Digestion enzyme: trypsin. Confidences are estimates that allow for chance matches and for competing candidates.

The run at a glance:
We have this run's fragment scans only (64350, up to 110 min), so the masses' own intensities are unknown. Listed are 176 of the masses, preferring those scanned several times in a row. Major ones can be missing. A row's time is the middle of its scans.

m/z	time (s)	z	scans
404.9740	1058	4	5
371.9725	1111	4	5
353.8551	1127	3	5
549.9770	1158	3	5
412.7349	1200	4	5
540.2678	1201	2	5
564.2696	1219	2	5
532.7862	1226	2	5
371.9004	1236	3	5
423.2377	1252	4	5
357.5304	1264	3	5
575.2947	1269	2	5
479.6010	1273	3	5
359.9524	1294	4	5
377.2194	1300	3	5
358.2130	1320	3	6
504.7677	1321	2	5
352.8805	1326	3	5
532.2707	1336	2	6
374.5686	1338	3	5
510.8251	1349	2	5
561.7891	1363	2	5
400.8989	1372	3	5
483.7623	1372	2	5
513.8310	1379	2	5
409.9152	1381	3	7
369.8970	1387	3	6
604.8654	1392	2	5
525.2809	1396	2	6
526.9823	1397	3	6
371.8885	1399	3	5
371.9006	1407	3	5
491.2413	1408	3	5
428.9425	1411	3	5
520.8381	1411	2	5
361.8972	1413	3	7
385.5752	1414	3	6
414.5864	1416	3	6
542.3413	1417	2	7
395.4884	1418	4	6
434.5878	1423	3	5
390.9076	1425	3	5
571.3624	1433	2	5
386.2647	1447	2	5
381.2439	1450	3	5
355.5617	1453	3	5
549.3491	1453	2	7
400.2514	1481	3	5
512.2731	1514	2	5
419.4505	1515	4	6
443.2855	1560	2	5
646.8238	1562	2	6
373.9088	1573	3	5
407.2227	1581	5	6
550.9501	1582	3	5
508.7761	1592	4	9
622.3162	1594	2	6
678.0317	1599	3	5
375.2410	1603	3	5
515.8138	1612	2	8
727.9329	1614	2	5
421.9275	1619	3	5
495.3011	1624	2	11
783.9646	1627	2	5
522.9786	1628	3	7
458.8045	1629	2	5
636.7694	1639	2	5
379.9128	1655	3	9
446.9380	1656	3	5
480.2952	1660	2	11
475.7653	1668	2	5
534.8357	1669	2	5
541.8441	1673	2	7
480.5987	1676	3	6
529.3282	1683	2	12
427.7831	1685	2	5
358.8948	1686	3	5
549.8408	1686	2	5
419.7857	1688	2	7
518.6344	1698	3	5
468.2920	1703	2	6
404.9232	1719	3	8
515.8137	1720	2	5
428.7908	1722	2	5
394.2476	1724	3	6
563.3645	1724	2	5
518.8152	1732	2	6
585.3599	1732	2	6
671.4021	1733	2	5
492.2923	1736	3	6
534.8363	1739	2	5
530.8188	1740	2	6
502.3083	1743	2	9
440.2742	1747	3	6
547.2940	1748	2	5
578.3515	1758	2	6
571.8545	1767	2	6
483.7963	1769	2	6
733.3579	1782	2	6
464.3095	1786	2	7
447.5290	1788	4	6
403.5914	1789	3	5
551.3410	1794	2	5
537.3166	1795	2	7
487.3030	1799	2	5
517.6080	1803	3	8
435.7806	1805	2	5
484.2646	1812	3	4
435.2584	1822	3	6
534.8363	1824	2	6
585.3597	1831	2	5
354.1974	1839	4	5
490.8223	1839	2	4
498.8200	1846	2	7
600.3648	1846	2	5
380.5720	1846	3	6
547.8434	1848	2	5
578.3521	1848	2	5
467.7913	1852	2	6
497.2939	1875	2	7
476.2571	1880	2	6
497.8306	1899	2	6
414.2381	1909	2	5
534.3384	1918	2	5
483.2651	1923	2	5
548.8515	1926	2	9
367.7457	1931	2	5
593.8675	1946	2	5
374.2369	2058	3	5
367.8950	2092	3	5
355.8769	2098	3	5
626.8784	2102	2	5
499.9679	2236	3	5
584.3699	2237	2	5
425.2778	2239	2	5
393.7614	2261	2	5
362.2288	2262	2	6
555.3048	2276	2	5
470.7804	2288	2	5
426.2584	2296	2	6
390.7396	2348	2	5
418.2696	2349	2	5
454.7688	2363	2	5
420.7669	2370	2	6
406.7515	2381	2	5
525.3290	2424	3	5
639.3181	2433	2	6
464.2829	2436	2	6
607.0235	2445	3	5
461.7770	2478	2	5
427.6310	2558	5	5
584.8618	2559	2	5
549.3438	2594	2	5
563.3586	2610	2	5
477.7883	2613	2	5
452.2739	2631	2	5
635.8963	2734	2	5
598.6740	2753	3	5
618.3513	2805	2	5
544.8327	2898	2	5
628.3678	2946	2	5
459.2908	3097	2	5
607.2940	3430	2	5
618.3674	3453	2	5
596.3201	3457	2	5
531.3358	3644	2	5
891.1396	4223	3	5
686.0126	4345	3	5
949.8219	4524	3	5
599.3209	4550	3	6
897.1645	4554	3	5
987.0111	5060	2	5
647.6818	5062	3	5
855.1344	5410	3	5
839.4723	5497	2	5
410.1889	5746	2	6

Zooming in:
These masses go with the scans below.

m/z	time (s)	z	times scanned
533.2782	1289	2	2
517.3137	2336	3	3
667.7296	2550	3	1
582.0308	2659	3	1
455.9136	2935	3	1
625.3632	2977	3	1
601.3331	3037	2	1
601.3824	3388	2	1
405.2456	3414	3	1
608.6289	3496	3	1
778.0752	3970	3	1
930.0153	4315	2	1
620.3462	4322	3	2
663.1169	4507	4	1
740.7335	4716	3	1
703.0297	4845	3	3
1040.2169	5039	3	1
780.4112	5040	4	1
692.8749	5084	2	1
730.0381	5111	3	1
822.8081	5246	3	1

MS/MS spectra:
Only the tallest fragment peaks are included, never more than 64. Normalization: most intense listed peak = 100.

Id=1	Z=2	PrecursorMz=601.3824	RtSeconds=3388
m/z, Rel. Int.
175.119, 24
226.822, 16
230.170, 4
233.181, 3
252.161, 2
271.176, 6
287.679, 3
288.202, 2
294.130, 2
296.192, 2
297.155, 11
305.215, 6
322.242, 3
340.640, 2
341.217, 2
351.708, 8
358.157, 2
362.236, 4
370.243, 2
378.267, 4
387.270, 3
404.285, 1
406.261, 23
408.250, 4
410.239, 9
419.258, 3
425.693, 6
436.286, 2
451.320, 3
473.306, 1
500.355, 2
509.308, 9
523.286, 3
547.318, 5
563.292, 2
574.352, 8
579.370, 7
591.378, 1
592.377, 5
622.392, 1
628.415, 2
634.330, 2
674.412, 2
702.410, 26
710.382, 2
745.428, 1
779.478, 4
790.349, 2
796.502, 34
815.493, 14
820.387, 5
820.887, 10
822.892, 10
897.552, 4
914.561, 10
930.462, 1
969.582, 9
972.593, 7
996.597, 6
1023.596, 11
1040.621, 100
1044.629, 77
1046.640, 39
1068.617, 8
Peptide: (+304.21)-TPAQIVIR
How sure: near certain
Other candidates: none
Explained peaks:
m/z 175.119: y1
m/z 288.202: y2
m/z 387.270: y3
m/z 500.355: y4
m/z 628.415: y5
m/z 796.502: y7
m/z 406.261: b1
m/z 574.352: b3
m/z 702.410: b4
m/z 815.493: b5
m/z 914.561: b6
m/z 271.176: y2-NH3
m/z 370.243: y3-NH3
m/z 779.478: y7-NH3
m/z 378.267: a1
m/z 674.412: a4
m/z 592.377: prec-H2O 2+
m/z 297.155: int(PAQ)
m/z 341.217: int(QIV)
m/z 410.239: int(PAQI)
m/z 509.308: int(PAQIV)
m/z 622.392: int(PAQIVI)
m/z 305.215: cleaved tag

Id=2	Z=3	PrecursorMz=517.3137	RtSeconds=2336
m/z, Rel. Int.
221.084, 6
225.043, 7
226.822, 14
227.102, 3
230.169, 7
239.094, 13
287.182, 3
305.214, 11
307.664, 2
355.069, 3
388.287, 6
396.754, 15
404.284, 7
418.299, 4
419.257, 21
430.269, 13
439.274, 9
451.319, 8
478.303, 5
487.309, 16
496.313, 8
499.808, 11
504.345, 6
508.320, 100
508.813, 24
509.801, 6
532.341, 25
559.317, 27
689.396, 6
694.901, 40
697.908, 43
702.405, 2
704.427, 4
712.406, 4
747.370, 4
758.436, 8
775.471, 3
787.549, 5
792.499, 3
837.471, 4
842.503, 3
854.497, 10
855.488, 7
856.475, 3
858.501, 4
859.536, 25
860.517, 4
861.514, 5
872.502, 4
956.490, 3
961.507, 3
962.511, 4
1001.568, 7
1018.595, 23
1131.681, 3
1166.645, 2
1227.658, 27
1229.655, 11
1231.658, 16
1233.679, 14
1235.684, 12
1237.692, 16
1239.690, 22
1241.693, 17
Peptide: (+304.21)-NIPEANRK(+304.21)
How sure: very likely
Other candidates: none
Explained peaks:
m/z 451.319: y1
m/z 792.499: y4
m/z 396.754: y4 2+
m/z 1018.595: y6
m/z 509.801: y6 2+
m/z 1131.681: y7
m/z 419.257: b1
m/z 532.341: b2
m/z 758.436: b4
m/z 775.471: y4-NH3
m/z 1001.568: y6-NH3
m/z 504.345: a2
m/z 305.214: cleaved tag

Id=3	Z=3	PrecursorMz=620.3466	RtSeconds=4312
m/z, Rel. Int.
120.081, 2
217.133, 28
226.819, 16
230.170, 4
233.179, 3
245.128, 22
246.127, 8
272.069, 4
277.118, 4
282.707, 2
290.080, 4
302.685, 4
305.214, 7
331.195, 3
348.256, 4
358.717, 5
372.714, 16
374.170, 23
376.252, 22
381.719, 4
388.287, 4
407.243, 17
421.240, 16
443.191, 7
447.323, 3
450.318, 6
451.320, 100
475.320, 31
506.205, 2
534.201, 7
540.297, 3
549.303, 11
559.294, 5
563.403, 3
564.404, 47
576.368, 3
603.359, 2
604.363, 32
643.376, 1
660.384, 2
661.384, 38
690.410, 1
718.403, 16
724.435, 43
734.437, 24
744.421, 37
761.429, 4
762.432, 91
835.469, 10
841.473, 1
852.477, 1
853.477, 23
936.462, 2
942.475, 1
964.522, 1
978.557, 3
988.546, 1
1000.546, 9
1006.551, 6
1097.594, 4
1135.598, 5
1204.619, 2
Peptide: (+304.21)-AVEGTPFEC(+57.02)LK(+304.21)
How sure: near certain
Other candidates: none
Explained peaks:
m/z 451.320: y1
m/z 564.404: y2
m/z 282.707: y2 2+
m/z 724.435: y3
m/z 853.477: y4
m/z 1000.546: y5
m/z 1097.594: y6
m/z 549.303: y6 2+
m/z 376.252: b1
m/z 475.320: b2
m/z 604.363: b3
m/z 661.384: b4
m/z 762.432: b5
m/z 1006.551: b7
m/z 1135.598: b8
m/z 835.469: y4-H2O
m/z 540.297: y6-H2O 2+
m/z 643.376: b4-H2O
m/z 744.421: b5-H2O
m/z 841.473: b6-H2O
m/z 988.546: b7-H2O
m/z 348.256: a1
m/z 447.323: a2
m/z 576.368: a3
m/z 734.437: a5
m/z 978.557: a7
m/z 217.133: int(PF-CO)
m/z 245.128: int(PF)
m/z 272.069: int(EC(+57.02)-H2O)
m/z 277.118: int(FE)
m/z 290.080: int(EC(+57.02))
m/z 374.170: int(PFE)
m/z 534.201: int(PFEC(+57.02))
m/z 120.081: immonium F
m/z 305.214: cleaved tag

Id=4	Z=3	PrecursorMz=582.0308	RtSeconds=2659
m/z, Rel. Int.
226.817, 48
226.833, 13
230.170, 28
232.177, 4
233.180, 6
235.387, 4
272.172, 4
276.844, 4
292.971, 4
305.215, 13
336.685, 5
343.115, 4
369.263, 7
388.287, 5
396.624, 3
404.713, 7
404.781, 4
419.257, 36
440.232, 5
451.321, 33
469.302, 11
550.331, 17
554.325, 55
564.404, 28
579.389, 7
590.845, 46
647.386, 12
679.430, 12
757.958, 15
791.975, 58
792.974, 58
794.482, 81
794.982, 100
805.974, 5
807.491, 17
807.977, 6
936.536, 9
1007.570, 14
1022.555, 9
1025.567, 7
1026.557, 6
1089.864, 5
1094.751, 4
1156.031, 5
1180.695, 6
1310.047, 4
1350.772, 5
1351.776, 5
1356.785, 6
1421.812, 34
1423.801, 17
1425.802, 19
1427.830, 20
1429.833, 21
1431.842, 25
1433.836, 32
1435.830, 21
Peptide: (+304.21)-K(+304.21)AEQDLK(+304.21)
How sure: near certain
Other candidates: none
Explained peaks:
m/z 451.321: y1
m/z 564.404: y2
m/z 679.430: y3
m/z 807.491: y4
m/z 936.536: y5
m/z 1007.570: y6
m/z 369.263: b1 2+
m/z 404.781: b2 2+
m/z 469.302: b3 2+
m/z 590.845: b5 2+
m/z 647.386: b6 2+
m/z 305.215: cleaved tag

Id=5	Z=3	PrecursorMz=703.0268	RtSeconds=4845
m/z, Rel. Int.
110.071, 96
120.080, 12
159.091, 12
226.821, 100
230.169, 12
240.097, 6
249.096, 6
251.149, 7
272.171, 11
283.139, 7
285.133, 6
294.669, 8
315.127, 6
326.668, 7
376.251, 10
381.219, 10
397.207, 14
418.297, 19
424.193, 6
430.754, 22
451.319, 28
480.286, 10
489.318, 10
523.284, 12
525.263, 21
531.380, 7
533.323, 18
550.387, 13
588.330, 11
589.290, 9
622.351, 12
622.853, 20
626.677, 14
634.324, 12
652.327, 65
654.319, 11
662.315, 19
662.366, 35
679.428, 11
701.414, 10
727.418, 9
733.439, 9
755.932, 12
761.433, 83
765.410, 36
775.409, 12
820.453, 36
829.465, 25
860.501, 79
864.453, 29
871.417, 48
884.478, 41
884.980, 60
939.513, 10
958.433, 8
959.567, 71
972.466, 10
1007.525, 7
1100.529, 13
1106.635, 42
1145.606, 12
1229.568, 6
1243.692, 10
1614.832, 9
Peptide: (+304.21)-AM(+15.99)ELLEQTPNAWMPR
How sure: near certain
Other candidates: none
Explained peaks:
m/z 272.171: y2
m/z 589.290: y4
m/z 871.417: y7
m/z 972.466: y8
m/z 1100.529: y9
m/z 1229.568: y10
m/z 376.251: b1
m/z 523.284: b2
m/z 652.327: b3
m/z 765.410: b4
m/z 1007.525: b6
m/z 588.330: b3-CH4SO
m/z 634.324: b3-H2O
m/z 701.414: b4-CH4SO
m/z 283.139: int(PNA)
m/z 159.091: immonium W

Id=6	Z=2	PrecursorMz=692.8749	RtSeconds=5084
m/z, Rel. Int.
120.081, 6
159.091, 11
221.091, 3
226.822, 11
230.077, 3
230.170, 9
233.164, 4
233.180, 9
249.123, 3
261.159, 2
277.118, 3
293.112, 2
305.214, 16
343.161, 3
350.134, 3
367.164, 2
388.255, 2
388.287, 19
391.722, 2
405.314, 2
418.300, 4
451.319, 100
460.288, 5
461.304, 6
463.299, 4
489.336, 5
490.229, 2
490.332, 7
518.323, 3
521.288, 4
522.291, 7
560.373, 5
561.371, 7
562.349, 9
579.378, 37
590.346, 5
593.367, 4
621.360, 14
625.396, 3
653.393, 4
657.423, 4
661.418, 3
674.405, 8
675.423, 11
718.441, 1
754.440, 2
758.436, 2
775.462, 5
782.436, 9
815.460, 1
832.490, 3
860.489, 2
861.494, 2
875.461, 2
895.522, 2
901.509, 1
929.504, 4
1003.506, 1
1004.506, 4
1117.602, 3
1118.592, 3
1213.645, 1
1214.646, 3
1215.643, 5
Peptide: no confident match

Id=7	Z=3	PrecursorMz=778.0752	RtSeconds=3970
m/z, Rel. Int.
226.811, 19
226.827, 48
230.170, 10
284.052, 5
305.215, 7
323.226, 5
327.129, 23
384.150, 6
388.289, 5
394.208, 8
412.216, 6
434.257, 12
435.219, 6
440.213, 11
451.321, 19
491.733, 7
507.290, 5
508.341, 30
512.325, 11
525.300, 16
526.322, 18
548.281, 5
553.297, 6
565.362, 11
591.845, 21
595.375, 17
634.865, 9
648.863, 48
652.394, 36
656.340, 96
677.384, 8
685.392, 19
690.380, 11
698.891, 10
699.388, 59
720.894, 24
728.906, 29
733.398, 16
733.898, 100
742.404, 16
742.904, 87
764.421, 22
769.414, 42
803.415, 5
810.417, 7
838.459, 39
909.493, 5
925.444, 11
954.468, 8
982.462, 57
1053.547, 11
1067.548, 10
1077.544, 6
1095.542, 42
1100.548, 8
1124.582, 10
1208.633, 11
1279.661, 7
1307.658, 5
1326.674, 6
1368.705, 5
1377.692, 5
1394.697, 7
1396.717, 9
Peptide: (+304.21)-GYMPGN(+0.98)GLIAGSAGEGSGK(+304.21)
How sure: near certain
Other candidates: none
Explained peaks:
m/z 451.321: y1
m/z 508.341: y2
m/z 595.375: y3
m/z 652.394: y4
m/z 838.459: y6
m/z 909.493: y7
m/z 1053.547: y9
m/z 1124.582: y10
m/z 525.300: b2
m/z 656.340: b3
m/z 810.417: b5
m/z 925.444: b6
m/z 982.462: b7
m/z 1095.542: b8
m/z 1208.633: b9
m/z 1279.661: b10
m/z 764.421: y5-NH3
m/z 507.290: b2-H2O
m/z 1077.544: b8-H2O
m/z 954.468: a7
m/z 1067.548: a8
m/z 327.129: int(PGN(+0.98)G)
m/z 440.213: int(PGN(+0.98)GL)
m/z 553.297: int(PGN(+0.98)GLI)
m/z 305.215: cleaved tag

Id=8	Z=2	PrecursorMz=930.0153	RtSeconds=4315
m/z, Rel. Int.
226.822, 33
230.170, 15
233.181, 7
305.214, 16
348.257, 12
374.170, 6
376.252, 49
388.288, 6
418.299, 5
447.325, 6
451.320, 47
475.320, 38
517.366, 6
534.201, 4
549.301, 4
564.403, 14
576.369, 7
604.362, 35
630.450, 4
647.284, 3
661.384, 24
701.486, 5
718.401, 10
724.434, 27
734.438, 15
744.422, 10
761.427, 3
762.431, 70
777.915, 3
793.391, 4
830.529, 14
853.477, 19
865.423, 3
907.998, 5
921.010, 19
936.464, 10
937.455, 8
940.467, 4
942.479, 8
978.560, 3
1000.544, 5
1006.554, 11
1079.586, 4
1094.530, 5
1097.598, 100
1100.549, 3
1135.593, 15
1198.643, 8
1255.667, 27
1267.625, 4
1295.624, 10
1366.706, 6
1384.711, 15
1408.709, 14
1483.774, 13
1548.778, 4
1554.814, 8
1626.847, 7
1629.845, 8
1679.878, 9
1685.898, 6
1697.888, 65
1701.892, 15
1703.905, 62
The same neutral mass as scan 3, at another charge and at about the same time. Recurring here: that scan's b8, y1, y2, y3, y4, y5, y6 and y6 2+.
Peptide: (+304.21)-AVEGTPFEC(+57.02)LK(+304.21)
How sure: near certain
Other candidates: none
Explained peaks:
m/z 451.320: y1
m/z 564.403: y2
m/z 724.434: y3
m/z 853.477: y4
m/z 1000.544: y5
m/z 1097.598: y6
m/z 549.301: y6 2+
m/z 1198.643: y7
m/z 1255.667: y8
m/z 1384.711: y9
m/z 1483.774: y10
m/z 376.252: b1
m/z 475.320: b2
m/z 604.362: b3
m/z 661.384: b4
m/z 762.431: b5
m/z 1006.554: b7
m/z 1135.593: b8
m/z 1295.624: b9
m/z 1408.709: b10
m/z 1079.586: y6-H2O
m/z 1366.706: y9-H2O
m/z 744.422: b5-H2O
m/z 348.257: a1
m/z 447.325: a2
m/z 576.369: a3
m/z 734.438: a5
m/z 978.560: a7
m/z 1267.625: a9
m/z 921.010: prec-H2O 2+
m/z 374.170: int(PFE)
m/z 534.201: int(PFEC(+57.02))
m/z 647.284: int(PFEC(+57.02)L)
m/z 305.214: cleaved tag

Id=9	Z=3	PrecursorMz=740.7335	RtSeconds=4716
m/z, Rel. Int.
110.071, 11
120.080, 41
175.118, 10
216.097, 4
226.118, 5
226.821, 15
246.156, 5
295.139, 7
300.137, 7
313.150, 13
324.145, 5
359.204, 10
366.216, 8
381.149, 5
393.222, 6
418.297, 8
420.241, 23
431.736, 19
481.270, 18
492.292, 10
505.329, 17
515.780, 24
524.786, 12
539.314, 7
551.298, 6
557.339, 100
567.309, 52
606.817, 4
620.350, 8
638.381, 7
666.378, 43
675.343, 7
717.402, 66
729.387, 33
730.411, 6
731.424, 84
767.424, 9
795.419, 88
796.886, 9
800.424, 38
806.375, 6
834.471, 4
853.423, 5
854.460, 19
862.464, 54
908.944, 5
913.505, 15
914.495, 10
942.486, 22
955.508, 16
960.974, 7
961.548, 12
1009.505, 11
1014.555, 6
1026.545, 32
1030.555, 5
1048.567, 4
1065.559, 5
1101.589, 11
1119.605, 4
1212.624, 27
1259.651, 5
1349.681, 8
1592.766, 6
Peptide: (+304.21)-LSPEMVSASTLAGDPITAR
How sure: near certain
Other candidates: none
Explained peaks:
m/z 175.118: y1
m/z 246.156: y2
m/z 557.339: y5
m/z 729.387: y7
m/z 800.424: y8
m/z 913.505: y9
m/z 1014.555: y10
m/z 1101.589: y11
m/z 551.298: y11 2+
m/z 1259.651: y13
m/z 418.297: b1
m/z 505.329: b2
m/z 731.424: b4
m/z 862.464: b5
m/z 1048.567: b7
m/z 1119.605: b8
m/z 1030.555: b7-H2O
m/z 834.471: a5
Probable second peptide in the scan: (+304.21)-DFVEFPSQINEHWATHPQVFAR (4+, m/z 740.63): y3 393.222, y4 492.292, b2 567.309, y5 620.350, b3 666.378, y6 717.402, b4 795.419, y7 854.460, b5 942.486, y8 955.508, y9 1026.545, y10 1212.624, y11 1349.681, y13 1592.766

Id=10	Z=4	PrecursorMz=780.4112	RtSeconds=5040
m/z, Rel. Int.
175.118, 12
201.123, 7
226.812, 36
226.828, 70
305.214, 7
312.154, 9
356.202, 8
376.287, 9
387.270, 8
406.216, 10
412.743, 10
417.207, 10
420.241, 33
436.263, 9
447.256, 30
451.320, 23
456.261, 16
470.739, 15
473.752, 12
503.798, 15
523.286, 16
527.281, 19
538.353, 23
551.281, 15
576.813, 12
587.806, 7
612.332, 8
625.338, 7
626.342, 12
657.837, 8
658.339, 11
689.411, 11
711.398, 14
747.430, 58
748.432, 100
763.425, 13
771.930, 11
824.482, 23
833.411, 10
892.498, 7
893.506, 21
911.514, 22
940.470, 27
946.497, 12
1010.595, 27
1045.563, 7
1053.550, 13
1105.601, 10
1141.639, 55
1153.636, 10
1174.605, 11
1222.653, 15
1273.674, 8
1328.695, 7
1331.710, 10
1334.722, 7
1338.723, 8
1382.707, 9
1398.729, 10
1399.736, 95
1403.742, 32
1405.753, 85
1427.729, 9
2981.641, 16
Peptide: (+304.21)-FSSQGEIVAALQEQGFDNINQSK(+304.21)
How sure: toss-up
Other candidates: none
Explained peaks:
m/z 451.320: y1
m/z 538.353: y2
m/z 626.342: b3
m/z 940.470: b6
m/z 1053.550: b7
m/z 763.425: y4-NH3
m/z 1174.605: y19-NH3 2+
m/z 305.214: cleaved tag
Probable second peptide in the scan: (+304.21)-DMPNALVEVLR (2+, m/z 780.94): y1 175.118, y3 387.270, b2 551.281, b5 833.411, b6 946.497, y9 1010.595, b7 1045.563, y10 1141.639, b9 1273.674

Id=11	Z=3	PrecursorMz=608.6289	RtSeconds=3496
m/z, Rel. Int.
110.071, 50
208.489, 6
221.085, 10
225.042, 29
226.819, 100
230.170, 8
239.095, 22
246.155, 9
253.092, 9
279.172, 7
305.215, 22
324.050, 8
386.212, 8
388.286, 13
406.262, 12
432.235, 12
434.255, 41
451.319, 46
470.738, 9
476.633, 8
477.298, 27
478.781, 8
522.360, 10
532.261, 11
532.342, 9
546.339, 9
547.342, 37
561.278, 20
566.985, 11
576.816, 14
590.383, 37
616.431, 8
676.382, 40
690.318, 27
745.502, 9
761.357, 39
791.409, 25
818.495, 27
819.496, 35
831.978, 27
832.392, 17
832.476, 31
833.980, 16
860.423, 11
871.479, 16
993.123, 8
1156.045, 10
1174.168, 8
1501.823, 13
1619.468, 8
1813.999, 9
Peptide: (+304.21)-ELEDSNAAEEWAR
How sure: near certain
Other candidates: none
Explained peaks:
m/z 246.155: y2
m/z 432.235: y3
m/z 561.278: y4
m/z 690.318: y5
m/z 761.357: y6
m/z 832.392: y7
m/z 434.255: b1
m/z 547.342: b2
m/z 676.382: b3
m/z 791.409: b4
m/z 860.423: b5-H2O
m/z 406.262: a1
m/z 305.215: cleaved tag

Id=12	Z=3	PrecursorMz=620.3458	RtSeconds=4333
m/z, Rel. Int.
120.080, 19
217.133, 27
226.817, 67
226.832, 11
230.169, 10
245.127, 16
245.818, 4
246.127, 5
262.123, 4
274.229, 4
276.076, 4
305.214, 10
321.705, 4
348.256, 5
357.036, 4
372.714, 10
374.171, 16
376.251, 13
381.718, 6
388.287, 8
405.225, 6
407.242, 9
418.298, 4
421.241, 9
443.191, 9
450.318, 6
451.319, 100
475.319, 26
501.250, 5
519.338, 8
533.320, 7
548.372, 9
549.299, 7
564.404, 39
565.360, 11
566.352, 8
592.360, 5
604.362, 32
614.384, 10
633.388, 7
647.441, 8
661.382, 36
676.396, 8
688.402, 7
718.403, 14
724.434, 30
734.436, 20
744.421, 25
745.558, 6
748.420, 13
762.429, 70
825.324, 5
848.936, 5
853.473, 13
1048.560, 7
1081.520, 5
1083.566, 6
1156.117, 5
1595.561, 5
Same neutral mass as scan 8, at another charge and at about the same time. The peaks in common include that scan's b3, b4, b5, y1, y2, y3, y4 and y6 2+.
Peptide: (+304.21)-AVEGTPFEC(+57.02)LK(+304.21)
How sure: near certain
Other candidates: none
Explained peaks:
m/z 451.319: y1
m/z 564.404: y2
m/z 724.434: y3
m/z 853.473: y4
m/z 549.299: y6 2+
m/z 376.251: b1
m/z 475.319: b2
m/z 604.362: b3
m/z 661.382: b4
m/z 762.429: b5
m/z 744.421: b5-H2O
m/z 348.256: a1
m/z 633.388: a4
m/z 734.436: a5
m/z 217.133: int(PF-CO)
m/z 245.127: int(PF)
m/z 374.171: int(PFE)
m/z 120.080: immonium F
m/z 305.214: cleaved tag

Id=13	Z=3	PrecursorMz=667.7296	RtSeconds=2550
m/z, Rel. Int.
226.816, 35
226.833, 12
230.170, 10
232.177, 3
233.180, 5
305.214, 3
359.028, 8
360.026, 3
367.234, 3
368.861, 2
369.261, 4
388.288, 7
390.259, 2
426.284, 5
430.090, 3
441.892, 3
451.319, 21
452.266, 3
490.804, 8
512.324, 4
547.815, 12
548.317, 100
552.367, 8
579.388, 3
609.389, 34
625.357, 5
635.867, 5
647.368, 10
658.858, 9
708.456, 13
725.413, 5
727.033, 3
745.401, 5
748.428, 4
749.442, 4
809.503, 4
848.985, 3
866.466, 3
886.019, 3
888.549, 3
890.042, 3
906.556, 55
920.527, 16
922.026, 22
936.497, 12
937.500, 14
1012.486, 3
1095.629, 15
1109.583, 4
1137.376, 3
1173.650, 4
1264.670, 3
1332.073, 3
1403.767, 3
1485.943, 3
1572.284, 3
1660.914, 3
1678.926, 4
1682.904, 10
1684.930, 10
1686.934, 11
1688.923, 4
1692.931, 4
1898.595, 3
Peptide: (+304.21)-K(+304.21)NEDPTVGTK(+304.21)
How sure: near certain
Other candidates: none
Explained peaks:
m/z 451.319: y1
m/z 552.367: y2
m/z 609.389: y3
m/z 708.456: y4
m/z 809.503: y5
m/z 906.556: y6
m/z 1264.670: y9
m/z 369.261: b1 2+
m/z 426.284: b2 2+
m/z 490.804: b3 2+
m/z 1095.629: b4
m/z 548.317: b4 2+
m/z 647.368: b6 2+
m/z 725.413: b8 2+
m/z 888.549: y6-H2O
m/z 305.214: cleaved tag

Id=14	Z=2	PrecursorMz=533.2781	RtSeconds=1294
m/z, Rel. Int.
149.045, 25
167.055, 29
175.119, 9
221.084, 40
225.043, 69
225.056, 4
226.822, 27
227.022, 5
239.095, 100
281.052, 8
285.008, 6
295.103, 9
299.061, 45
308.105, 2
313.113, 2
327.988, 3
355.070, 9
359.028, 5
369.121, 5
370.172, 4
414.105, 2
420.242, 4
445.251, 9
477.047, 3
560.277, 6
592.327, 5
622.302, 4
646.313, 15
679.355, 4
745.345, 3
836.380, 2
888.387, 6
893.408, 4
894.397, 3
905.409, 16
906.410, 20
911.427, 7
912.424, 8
Peptide: (+304.21)-DTASPDR
How sure: long shot
Other candidates: none
Explained peaks:
m/z 175.119: y1
m/z 646.313: y6
m/z 420.242: b1
m/z 592.327: b3
m/z 679.355: b4
m/z 370.172: y3-NH3

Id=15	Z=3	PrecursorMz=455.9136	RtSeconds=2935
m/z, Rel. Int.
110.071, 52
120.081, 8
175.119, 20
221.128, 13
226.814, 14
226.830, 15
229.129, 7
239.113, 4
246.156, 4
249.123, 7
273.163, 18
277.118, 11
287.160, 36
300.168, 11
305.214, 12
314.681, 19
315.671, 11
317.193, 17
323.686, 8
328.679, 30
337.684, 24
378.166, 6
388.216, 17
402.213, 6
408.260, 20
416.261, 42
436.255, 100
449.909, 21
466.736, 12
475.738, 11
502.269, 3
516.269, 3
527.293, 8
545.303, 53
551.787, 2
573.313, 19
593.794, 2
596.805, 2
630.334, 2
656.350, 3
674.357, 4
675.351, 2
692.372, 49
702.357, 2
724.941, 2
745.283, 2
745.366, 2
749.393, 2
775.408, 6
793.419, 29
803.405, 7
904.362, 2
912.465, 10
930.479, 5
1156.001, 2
Peptide: (+304.21)-MHTFEVAAR
How sure: near certain
Other candidates: none
Explained peaks:
m/z 175.119: y1
m/z 246.156: y2
m/z 317.193: y3
m/z 416.261: y4
m/z 545.303: y5
m/z 692.372: y6
m/z 793.419: y7
m/z 930.479: y8
m/z 436.255: b1
m/z 573.313: b2
m/z 287.160: b2 2+
m/z 674.357: b3
m/z 337.684: b3 2+
m/z 475.738: b5 2+
m/z 229.129: y2-NH3
m/z 300.168: y3-NH3
m/z 527.293: y5-H2O
m/z 675.351: y6-NH3
m/z 775.408: y7-H2O
m/z 912.465: y8-H2O
m/z 656.350: b3-H2O
m/z 328.679: b3-H2O 2+
m/z 402.213: b4-H2O 2+
m/z 466.736: b5-H2O 2+
m/z 516.269: b6-H2O 2+
m/z 551.787: b7-H2O 2+
m/z 408.260: a1
m/z 449.909: prec-H2O 3+
m/z 221.128: int(TF-CO)
m/z 239.113: int(HT)
m/z 249.123: int(TF)
m/z 277.118: int(FE)
m/z 378.166: int(TFE)
m/z 110.071: immonium H
m/z 120.081: immonium F
m/z 305.214: cleaved tag

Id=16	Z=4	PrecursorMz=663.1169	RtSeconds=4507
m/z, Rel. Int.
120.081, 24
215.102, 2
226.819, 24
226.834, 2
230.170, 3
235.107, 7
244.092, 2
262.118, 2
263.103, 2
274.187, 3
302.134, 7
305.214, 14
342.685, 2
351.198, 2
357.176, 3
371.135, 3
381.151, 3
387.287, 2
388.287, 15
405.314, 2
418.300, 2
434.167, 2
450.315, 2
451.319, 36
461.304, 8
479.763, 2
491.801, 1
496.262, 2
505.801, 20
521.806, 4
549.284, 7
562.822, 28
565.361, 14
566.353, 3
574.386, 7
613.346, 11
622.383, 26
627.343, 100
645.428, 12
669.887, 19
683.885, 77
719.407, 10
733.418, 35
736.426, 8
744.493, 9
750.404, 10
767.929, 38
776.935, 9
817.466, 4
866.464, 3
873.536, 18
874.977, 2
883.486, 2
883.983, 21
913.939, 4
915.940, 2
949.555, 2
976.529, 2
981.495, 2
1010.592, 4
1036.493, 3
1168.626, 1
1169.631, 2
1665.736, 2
Peptide: (+304.21)-GVLAVEHNELVSVDFNGNK(+304.21)
How sure: near certain
Other candidates: none
Explained peaks:
m/z 451.319: y1
m/z 565.361: y2
m/z 622.383: y3
m/z 736.426: y4
m/z 883.486: y5
m/z 461.304: b2
m/z 574.386: b3
m/z 645.428: b4
m/z 744.493: b5
m/z 873.536: b6
m/z 1010.592: b7
m/z 505.801: b7 2+
m/z 562.822: b8 2+
m/z 627.343: b9 2+
m/z 683.885: b10 2+
m/z 733.418: b11 2+
m/z 776.935: b12 2+
m/z 883.983: b14 2+
m/z 866.464: y5-NH3
m/z 981.495: y6-NH3
m/z 767.929: b12-H2O 2+
m/z 817.466: b13-H2O 2+
m/z 874.977: b14-H2O 2+
m/z 215.102: int(VD)
m/z 235.107: int(DF-CO)
m/z 244.092: int(NE)
m/z 262.118: int(FN)
m/z 263.103: int(DF)
m/z 302.134: int(SVD)
m/z 357.176: int(NEL)
m/z 381.151: int(EHN)
m/z 434.167: int(DFNG)
m/z 120.081: immonium F
m/z 305.214: cleaved tag

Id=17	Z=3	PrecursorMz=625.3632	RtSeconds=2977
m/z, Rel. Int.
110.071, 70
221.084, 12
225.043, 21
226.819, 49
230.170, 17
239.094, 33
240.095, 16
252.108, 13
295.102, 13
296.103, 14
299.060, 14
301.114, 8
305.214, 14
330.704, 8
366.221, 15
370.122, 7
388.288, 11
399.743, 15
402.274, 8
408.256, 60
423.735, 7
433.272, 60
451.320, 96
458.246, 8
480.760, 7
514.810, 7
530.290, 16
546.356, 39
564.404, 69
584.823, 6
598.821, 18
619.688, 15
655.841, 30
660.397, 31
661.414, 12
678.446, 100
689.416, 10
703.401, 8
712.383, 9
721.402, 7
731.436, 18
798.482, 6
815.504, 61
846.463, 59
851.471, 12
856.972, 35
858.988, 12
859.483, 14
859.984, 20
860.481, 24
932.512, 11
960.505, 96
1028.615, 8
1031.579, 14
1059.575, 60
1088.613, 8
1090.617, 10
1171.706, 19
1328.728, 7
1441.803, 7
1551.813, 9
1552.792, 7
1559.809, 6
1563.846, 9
Peptide: (+304.21)-QINADNVHNLK(+304.21)
How sure: near certain
Other candidates: none
Explained peaks:
m/z 451.320: y1
m/z 564.404: y2
m/z 678.446: y3
m/z 815.504: y4
m/z 408.256: y4 2+
m/z 1028.615: y6
m/z 514.810: y6 2+
m/z 1328.728: y9
m/z 1441.803: y10
m/z 721.402: y10 2+
m/z 433.272: b1
m/z 546.356: b2
m/z 660.397: b3
m/z 731.436: b4
m/z 846.463: b5
m/z 960.505: b6
m/z 1059.575: b7
m/z 598.821: b8 2+
m/z 655.841: b9 2+
m/z 712.383: b10 2+
m/z 661.414: y3-NH3
m/z 798.482: y4-NH3
m/z 399.743: y4-NH3 2+
m/z 932.512: a6
m/z 1031.579: a7
m/z 619.688: prec-NH3 3+
m/z 252.108: int(HN)
m/z 301.114: int(NAD)
m/z 110.071: immonium H
m/z 305.214: cleaved tag

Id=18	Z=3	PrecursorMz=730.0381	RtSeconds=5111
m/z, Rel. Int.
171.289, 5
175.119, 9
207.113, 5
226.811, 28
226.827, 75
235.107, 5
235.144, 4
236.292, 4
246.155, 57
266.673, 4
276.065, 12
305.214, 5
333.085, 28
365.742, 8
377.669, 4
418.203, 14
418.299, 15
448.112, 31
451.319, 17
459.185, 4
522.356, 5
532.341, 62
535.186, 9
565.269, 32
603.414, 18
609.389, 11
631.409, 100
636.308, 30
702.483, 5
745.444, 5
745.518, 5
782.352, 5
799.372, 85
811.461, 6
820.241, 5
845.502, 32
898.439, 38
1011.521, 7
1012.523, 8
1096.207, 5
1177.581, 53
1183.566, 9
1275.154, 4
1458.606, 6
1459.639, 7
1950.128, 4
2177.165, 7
Peptide: (+304.21)-LNVVDC(+57.02)GDLVYAFGDAR
How sure: near certain
Other candidates: none
Explained peaks:
m/z 175.119: y1
m/z 246.155: y2
m/z 418.203: y4
m/z 565.269: y5
m/z 636.308: y6
m/z 799.372: y7
m/z 898.439: y8
m/z 1011.521: y9
m/z 1183.566: y11
m/z 418.299: b1
m/z 532.341: b2
m/z 631.409: b3
m/z 845.502: b5
m/z 1177.581: b8
m/z 782.352: y7-NH3
m/z 603.414: a3
m/z 207.113: int(YA-CO)
m/z 235.107: int(YA)
m/z 276.065: int(DC(+57.02))
m/z 333.085: int(DC(+57.02)G)
m/z 448.112: int(DC(+57.02)GD)
m/z 305.214: cleaved tag
m/z 1012.523: y9 13C

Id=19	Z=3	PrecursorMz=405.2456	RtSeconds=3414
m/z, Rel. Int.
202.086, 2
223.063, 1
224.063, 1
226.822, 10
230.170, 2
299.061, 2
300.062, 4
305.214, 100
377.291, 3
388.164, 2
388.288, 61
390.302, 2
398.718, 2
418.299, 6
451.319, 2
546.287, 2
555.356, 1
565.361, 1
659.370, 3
Peptide: (+304.21)-IHRRDGR
How sure: long shot
Other candidates: (+304.21)-IHLELER (long shot)
Explained peaks for the leading candidate:
m/z 659.370: y5
m/z 398.718: y6 2+
m/z 418.299: b1
m/z 555.356: b2
m/z 390.302: a1
m/z 305.214: cleaved tag

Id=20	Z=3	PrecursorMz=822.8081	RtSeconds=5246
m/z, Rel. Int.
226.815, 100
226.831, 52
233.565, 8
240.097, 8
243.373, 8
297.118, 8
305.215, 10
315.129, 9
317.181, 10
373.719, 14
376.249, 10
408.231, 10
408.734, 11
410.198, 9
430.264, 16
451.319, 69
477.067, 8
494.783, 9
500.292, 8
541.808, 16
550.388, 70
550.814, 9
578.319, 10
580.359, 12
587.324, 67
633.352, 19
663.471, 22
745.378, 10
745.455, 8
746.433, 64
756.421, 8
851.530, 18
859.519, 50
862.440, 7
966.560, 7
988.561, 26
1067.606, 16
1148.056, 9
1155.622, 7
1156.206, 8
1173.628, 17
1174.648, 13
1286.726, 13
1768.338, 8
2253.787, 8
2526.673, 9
Peptide: (+304.21)-AEQLIEQGIITDGMIVK(+304.21)
How sure: near certain
Other candidates: none
Explained peaks:
m/z 451.319: y1
m/z 550.388: y2
m/z 663.471: y3
m/z 851.530: y5
m/z 966.560: y6
m/z 1067.606: y7
m/z 376.249: b1
m/z 633.352: b3
m/z 746.433: b4
m/z 859.519: b5
m/z 988.561: b6
m/z 1286.726: b9
m/z 1155.622: b8-H2O
m/z 297.118: int(EQG-H2O)
m/z 315.129: int(EQG)
m/z 305.215: cleaved tag

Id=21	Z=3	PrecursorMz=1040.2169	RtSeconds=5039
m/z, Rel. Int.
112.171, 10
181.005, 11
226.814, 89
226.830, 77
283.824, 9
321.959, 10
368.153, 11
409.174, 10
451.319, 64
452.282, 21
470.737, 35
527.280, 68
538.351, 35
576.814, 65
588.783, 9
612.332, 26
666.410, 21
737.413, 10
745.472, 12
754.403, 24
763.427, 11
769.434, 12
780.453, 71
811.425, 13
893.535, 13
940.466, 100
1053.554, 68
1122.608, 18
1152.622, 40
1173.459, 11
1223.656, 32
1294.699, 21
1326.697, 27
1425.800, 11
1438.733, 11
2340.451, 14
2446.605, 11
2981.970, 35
Peptide: (+304.21)-FSSQGEIVAALQEQGFDNINQSK(+304.21)
How sure: near certain
Other candidates: none
Explained peaks:
m/z 451.319: y1
m/z 538.351: y2
m/z 666.410: y3
m/z 780.453: y4
m/z 893.535: y5
m/z 1122.608: y7
m/z 1326.697: y9
m/z 452.282: b1
m/z 754.403: b4
m/z 811.425: b5
m/z 940.466: b6
m/z 1053.554: b7
m/z 1152.622: b8
m/z 1223.656: b9
m/z 1294.699: b10
m/z 763.427: y4-NH3

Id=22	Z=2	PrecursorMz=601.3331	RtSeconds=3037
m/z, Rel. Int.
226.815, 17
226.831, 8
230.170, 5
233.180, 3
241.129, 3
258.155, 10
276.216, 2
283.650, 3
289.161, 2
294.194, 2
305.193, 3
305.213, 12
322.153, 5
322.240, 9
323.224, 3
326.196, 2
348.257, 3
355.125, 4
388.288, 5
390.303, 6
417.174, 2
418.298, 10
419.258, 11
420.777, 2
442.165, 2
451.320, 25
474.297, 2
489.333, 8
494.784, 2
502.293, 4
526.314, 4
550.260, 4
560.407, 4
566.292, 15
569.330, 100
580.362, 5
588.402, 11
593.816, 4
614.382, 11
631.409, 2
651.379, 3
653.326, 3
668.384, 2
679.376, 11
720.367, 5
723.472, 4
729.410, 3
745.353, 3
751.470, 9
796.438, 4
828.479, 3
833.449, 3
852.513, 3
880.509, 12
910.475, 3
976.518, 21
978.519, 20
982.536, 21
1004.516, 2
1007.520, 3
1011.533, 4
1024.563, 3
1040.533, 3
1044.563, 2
Peptide: (+304.21)-IAVYEM(+15.99)R
How sure: very likely
Other candidates: none
Explained peaks:
m/z 322.153: y2
m/z 418.298: b1
m/z 489.333: b2
m/z 588.402: b3
m/z 751.470: b4
m/z 880.509: b5
m/z 258.155: y2-CH4SO
m/z 550.260: y4-CH4SO
m/z 720.367: y6-CH4SO
m/z 390.303: a1
m/z 560.407: a3
m/z 723.472: a4
m/z 852.513: a5
m/z 569.330: prec-CH4SO 2+
m/z 305.213: cleaved tag

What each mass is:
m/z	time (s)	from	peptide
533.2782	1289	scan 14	(+304.21)-DTASPDR (only a guess)
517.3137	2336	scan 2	(+304.21)-NIPEANRK(+304.21)
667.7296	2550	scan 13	(+304.21)-K(+304.21)NEDPTVGTK(+304.21)
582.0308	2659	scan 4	(+304.21)-K(+304.21)AEQDLK(+304.21)
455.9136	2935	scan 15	(+304.21)-MHTFEVAAR
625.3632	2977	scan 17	(+304.21)-QINADNVHNLK(+304.21)
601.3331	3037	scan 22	(+304.21)-IAVYEM(+15.99)R
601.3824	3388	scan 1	(+304.21)-TPAQIVIR
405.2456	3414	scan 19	(+304.21)-IHRRDGR (only a guess)
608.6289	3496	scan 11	(+304.21)-ELEDSNAAEEWAR
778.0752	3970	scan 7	(+304.21)-GYMPGN(+0.98)GLIAGSAGEGSGK(+304.21)
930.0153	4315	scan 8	(+304.21)-AVEGTPFEC(+57.02)LK(+304.21)
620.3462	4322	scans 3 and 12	(+304.21)-AVEGTPFEC(+57.02)LK(+304.21)
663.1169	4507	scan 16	(+304.21)-GVLAVEHNELVSVDFNGNK(+304.21)
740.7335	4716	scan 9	(+304.21)-LSPEMVSASTLAGDPITAR
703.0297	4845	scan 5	(+304.21)-AM(+15.99)ELLEQTPNAWMPR
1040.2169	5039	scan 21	(+304.21)-FSSQGEIVAALQEQGFDNINQSK(+304.21)
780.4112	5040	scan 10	(+304.21)-FSSQGEIVAALQEQGFDNINQSK(+304.21) (uncertain)
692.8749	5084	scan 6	unknown
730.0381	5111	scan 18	(+304.21)-LNVVDC(+57.02)GDLVYAFGDAR
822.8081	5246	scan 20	(+304.21)-AEQLIEQGIITDGMIVK(+304.21)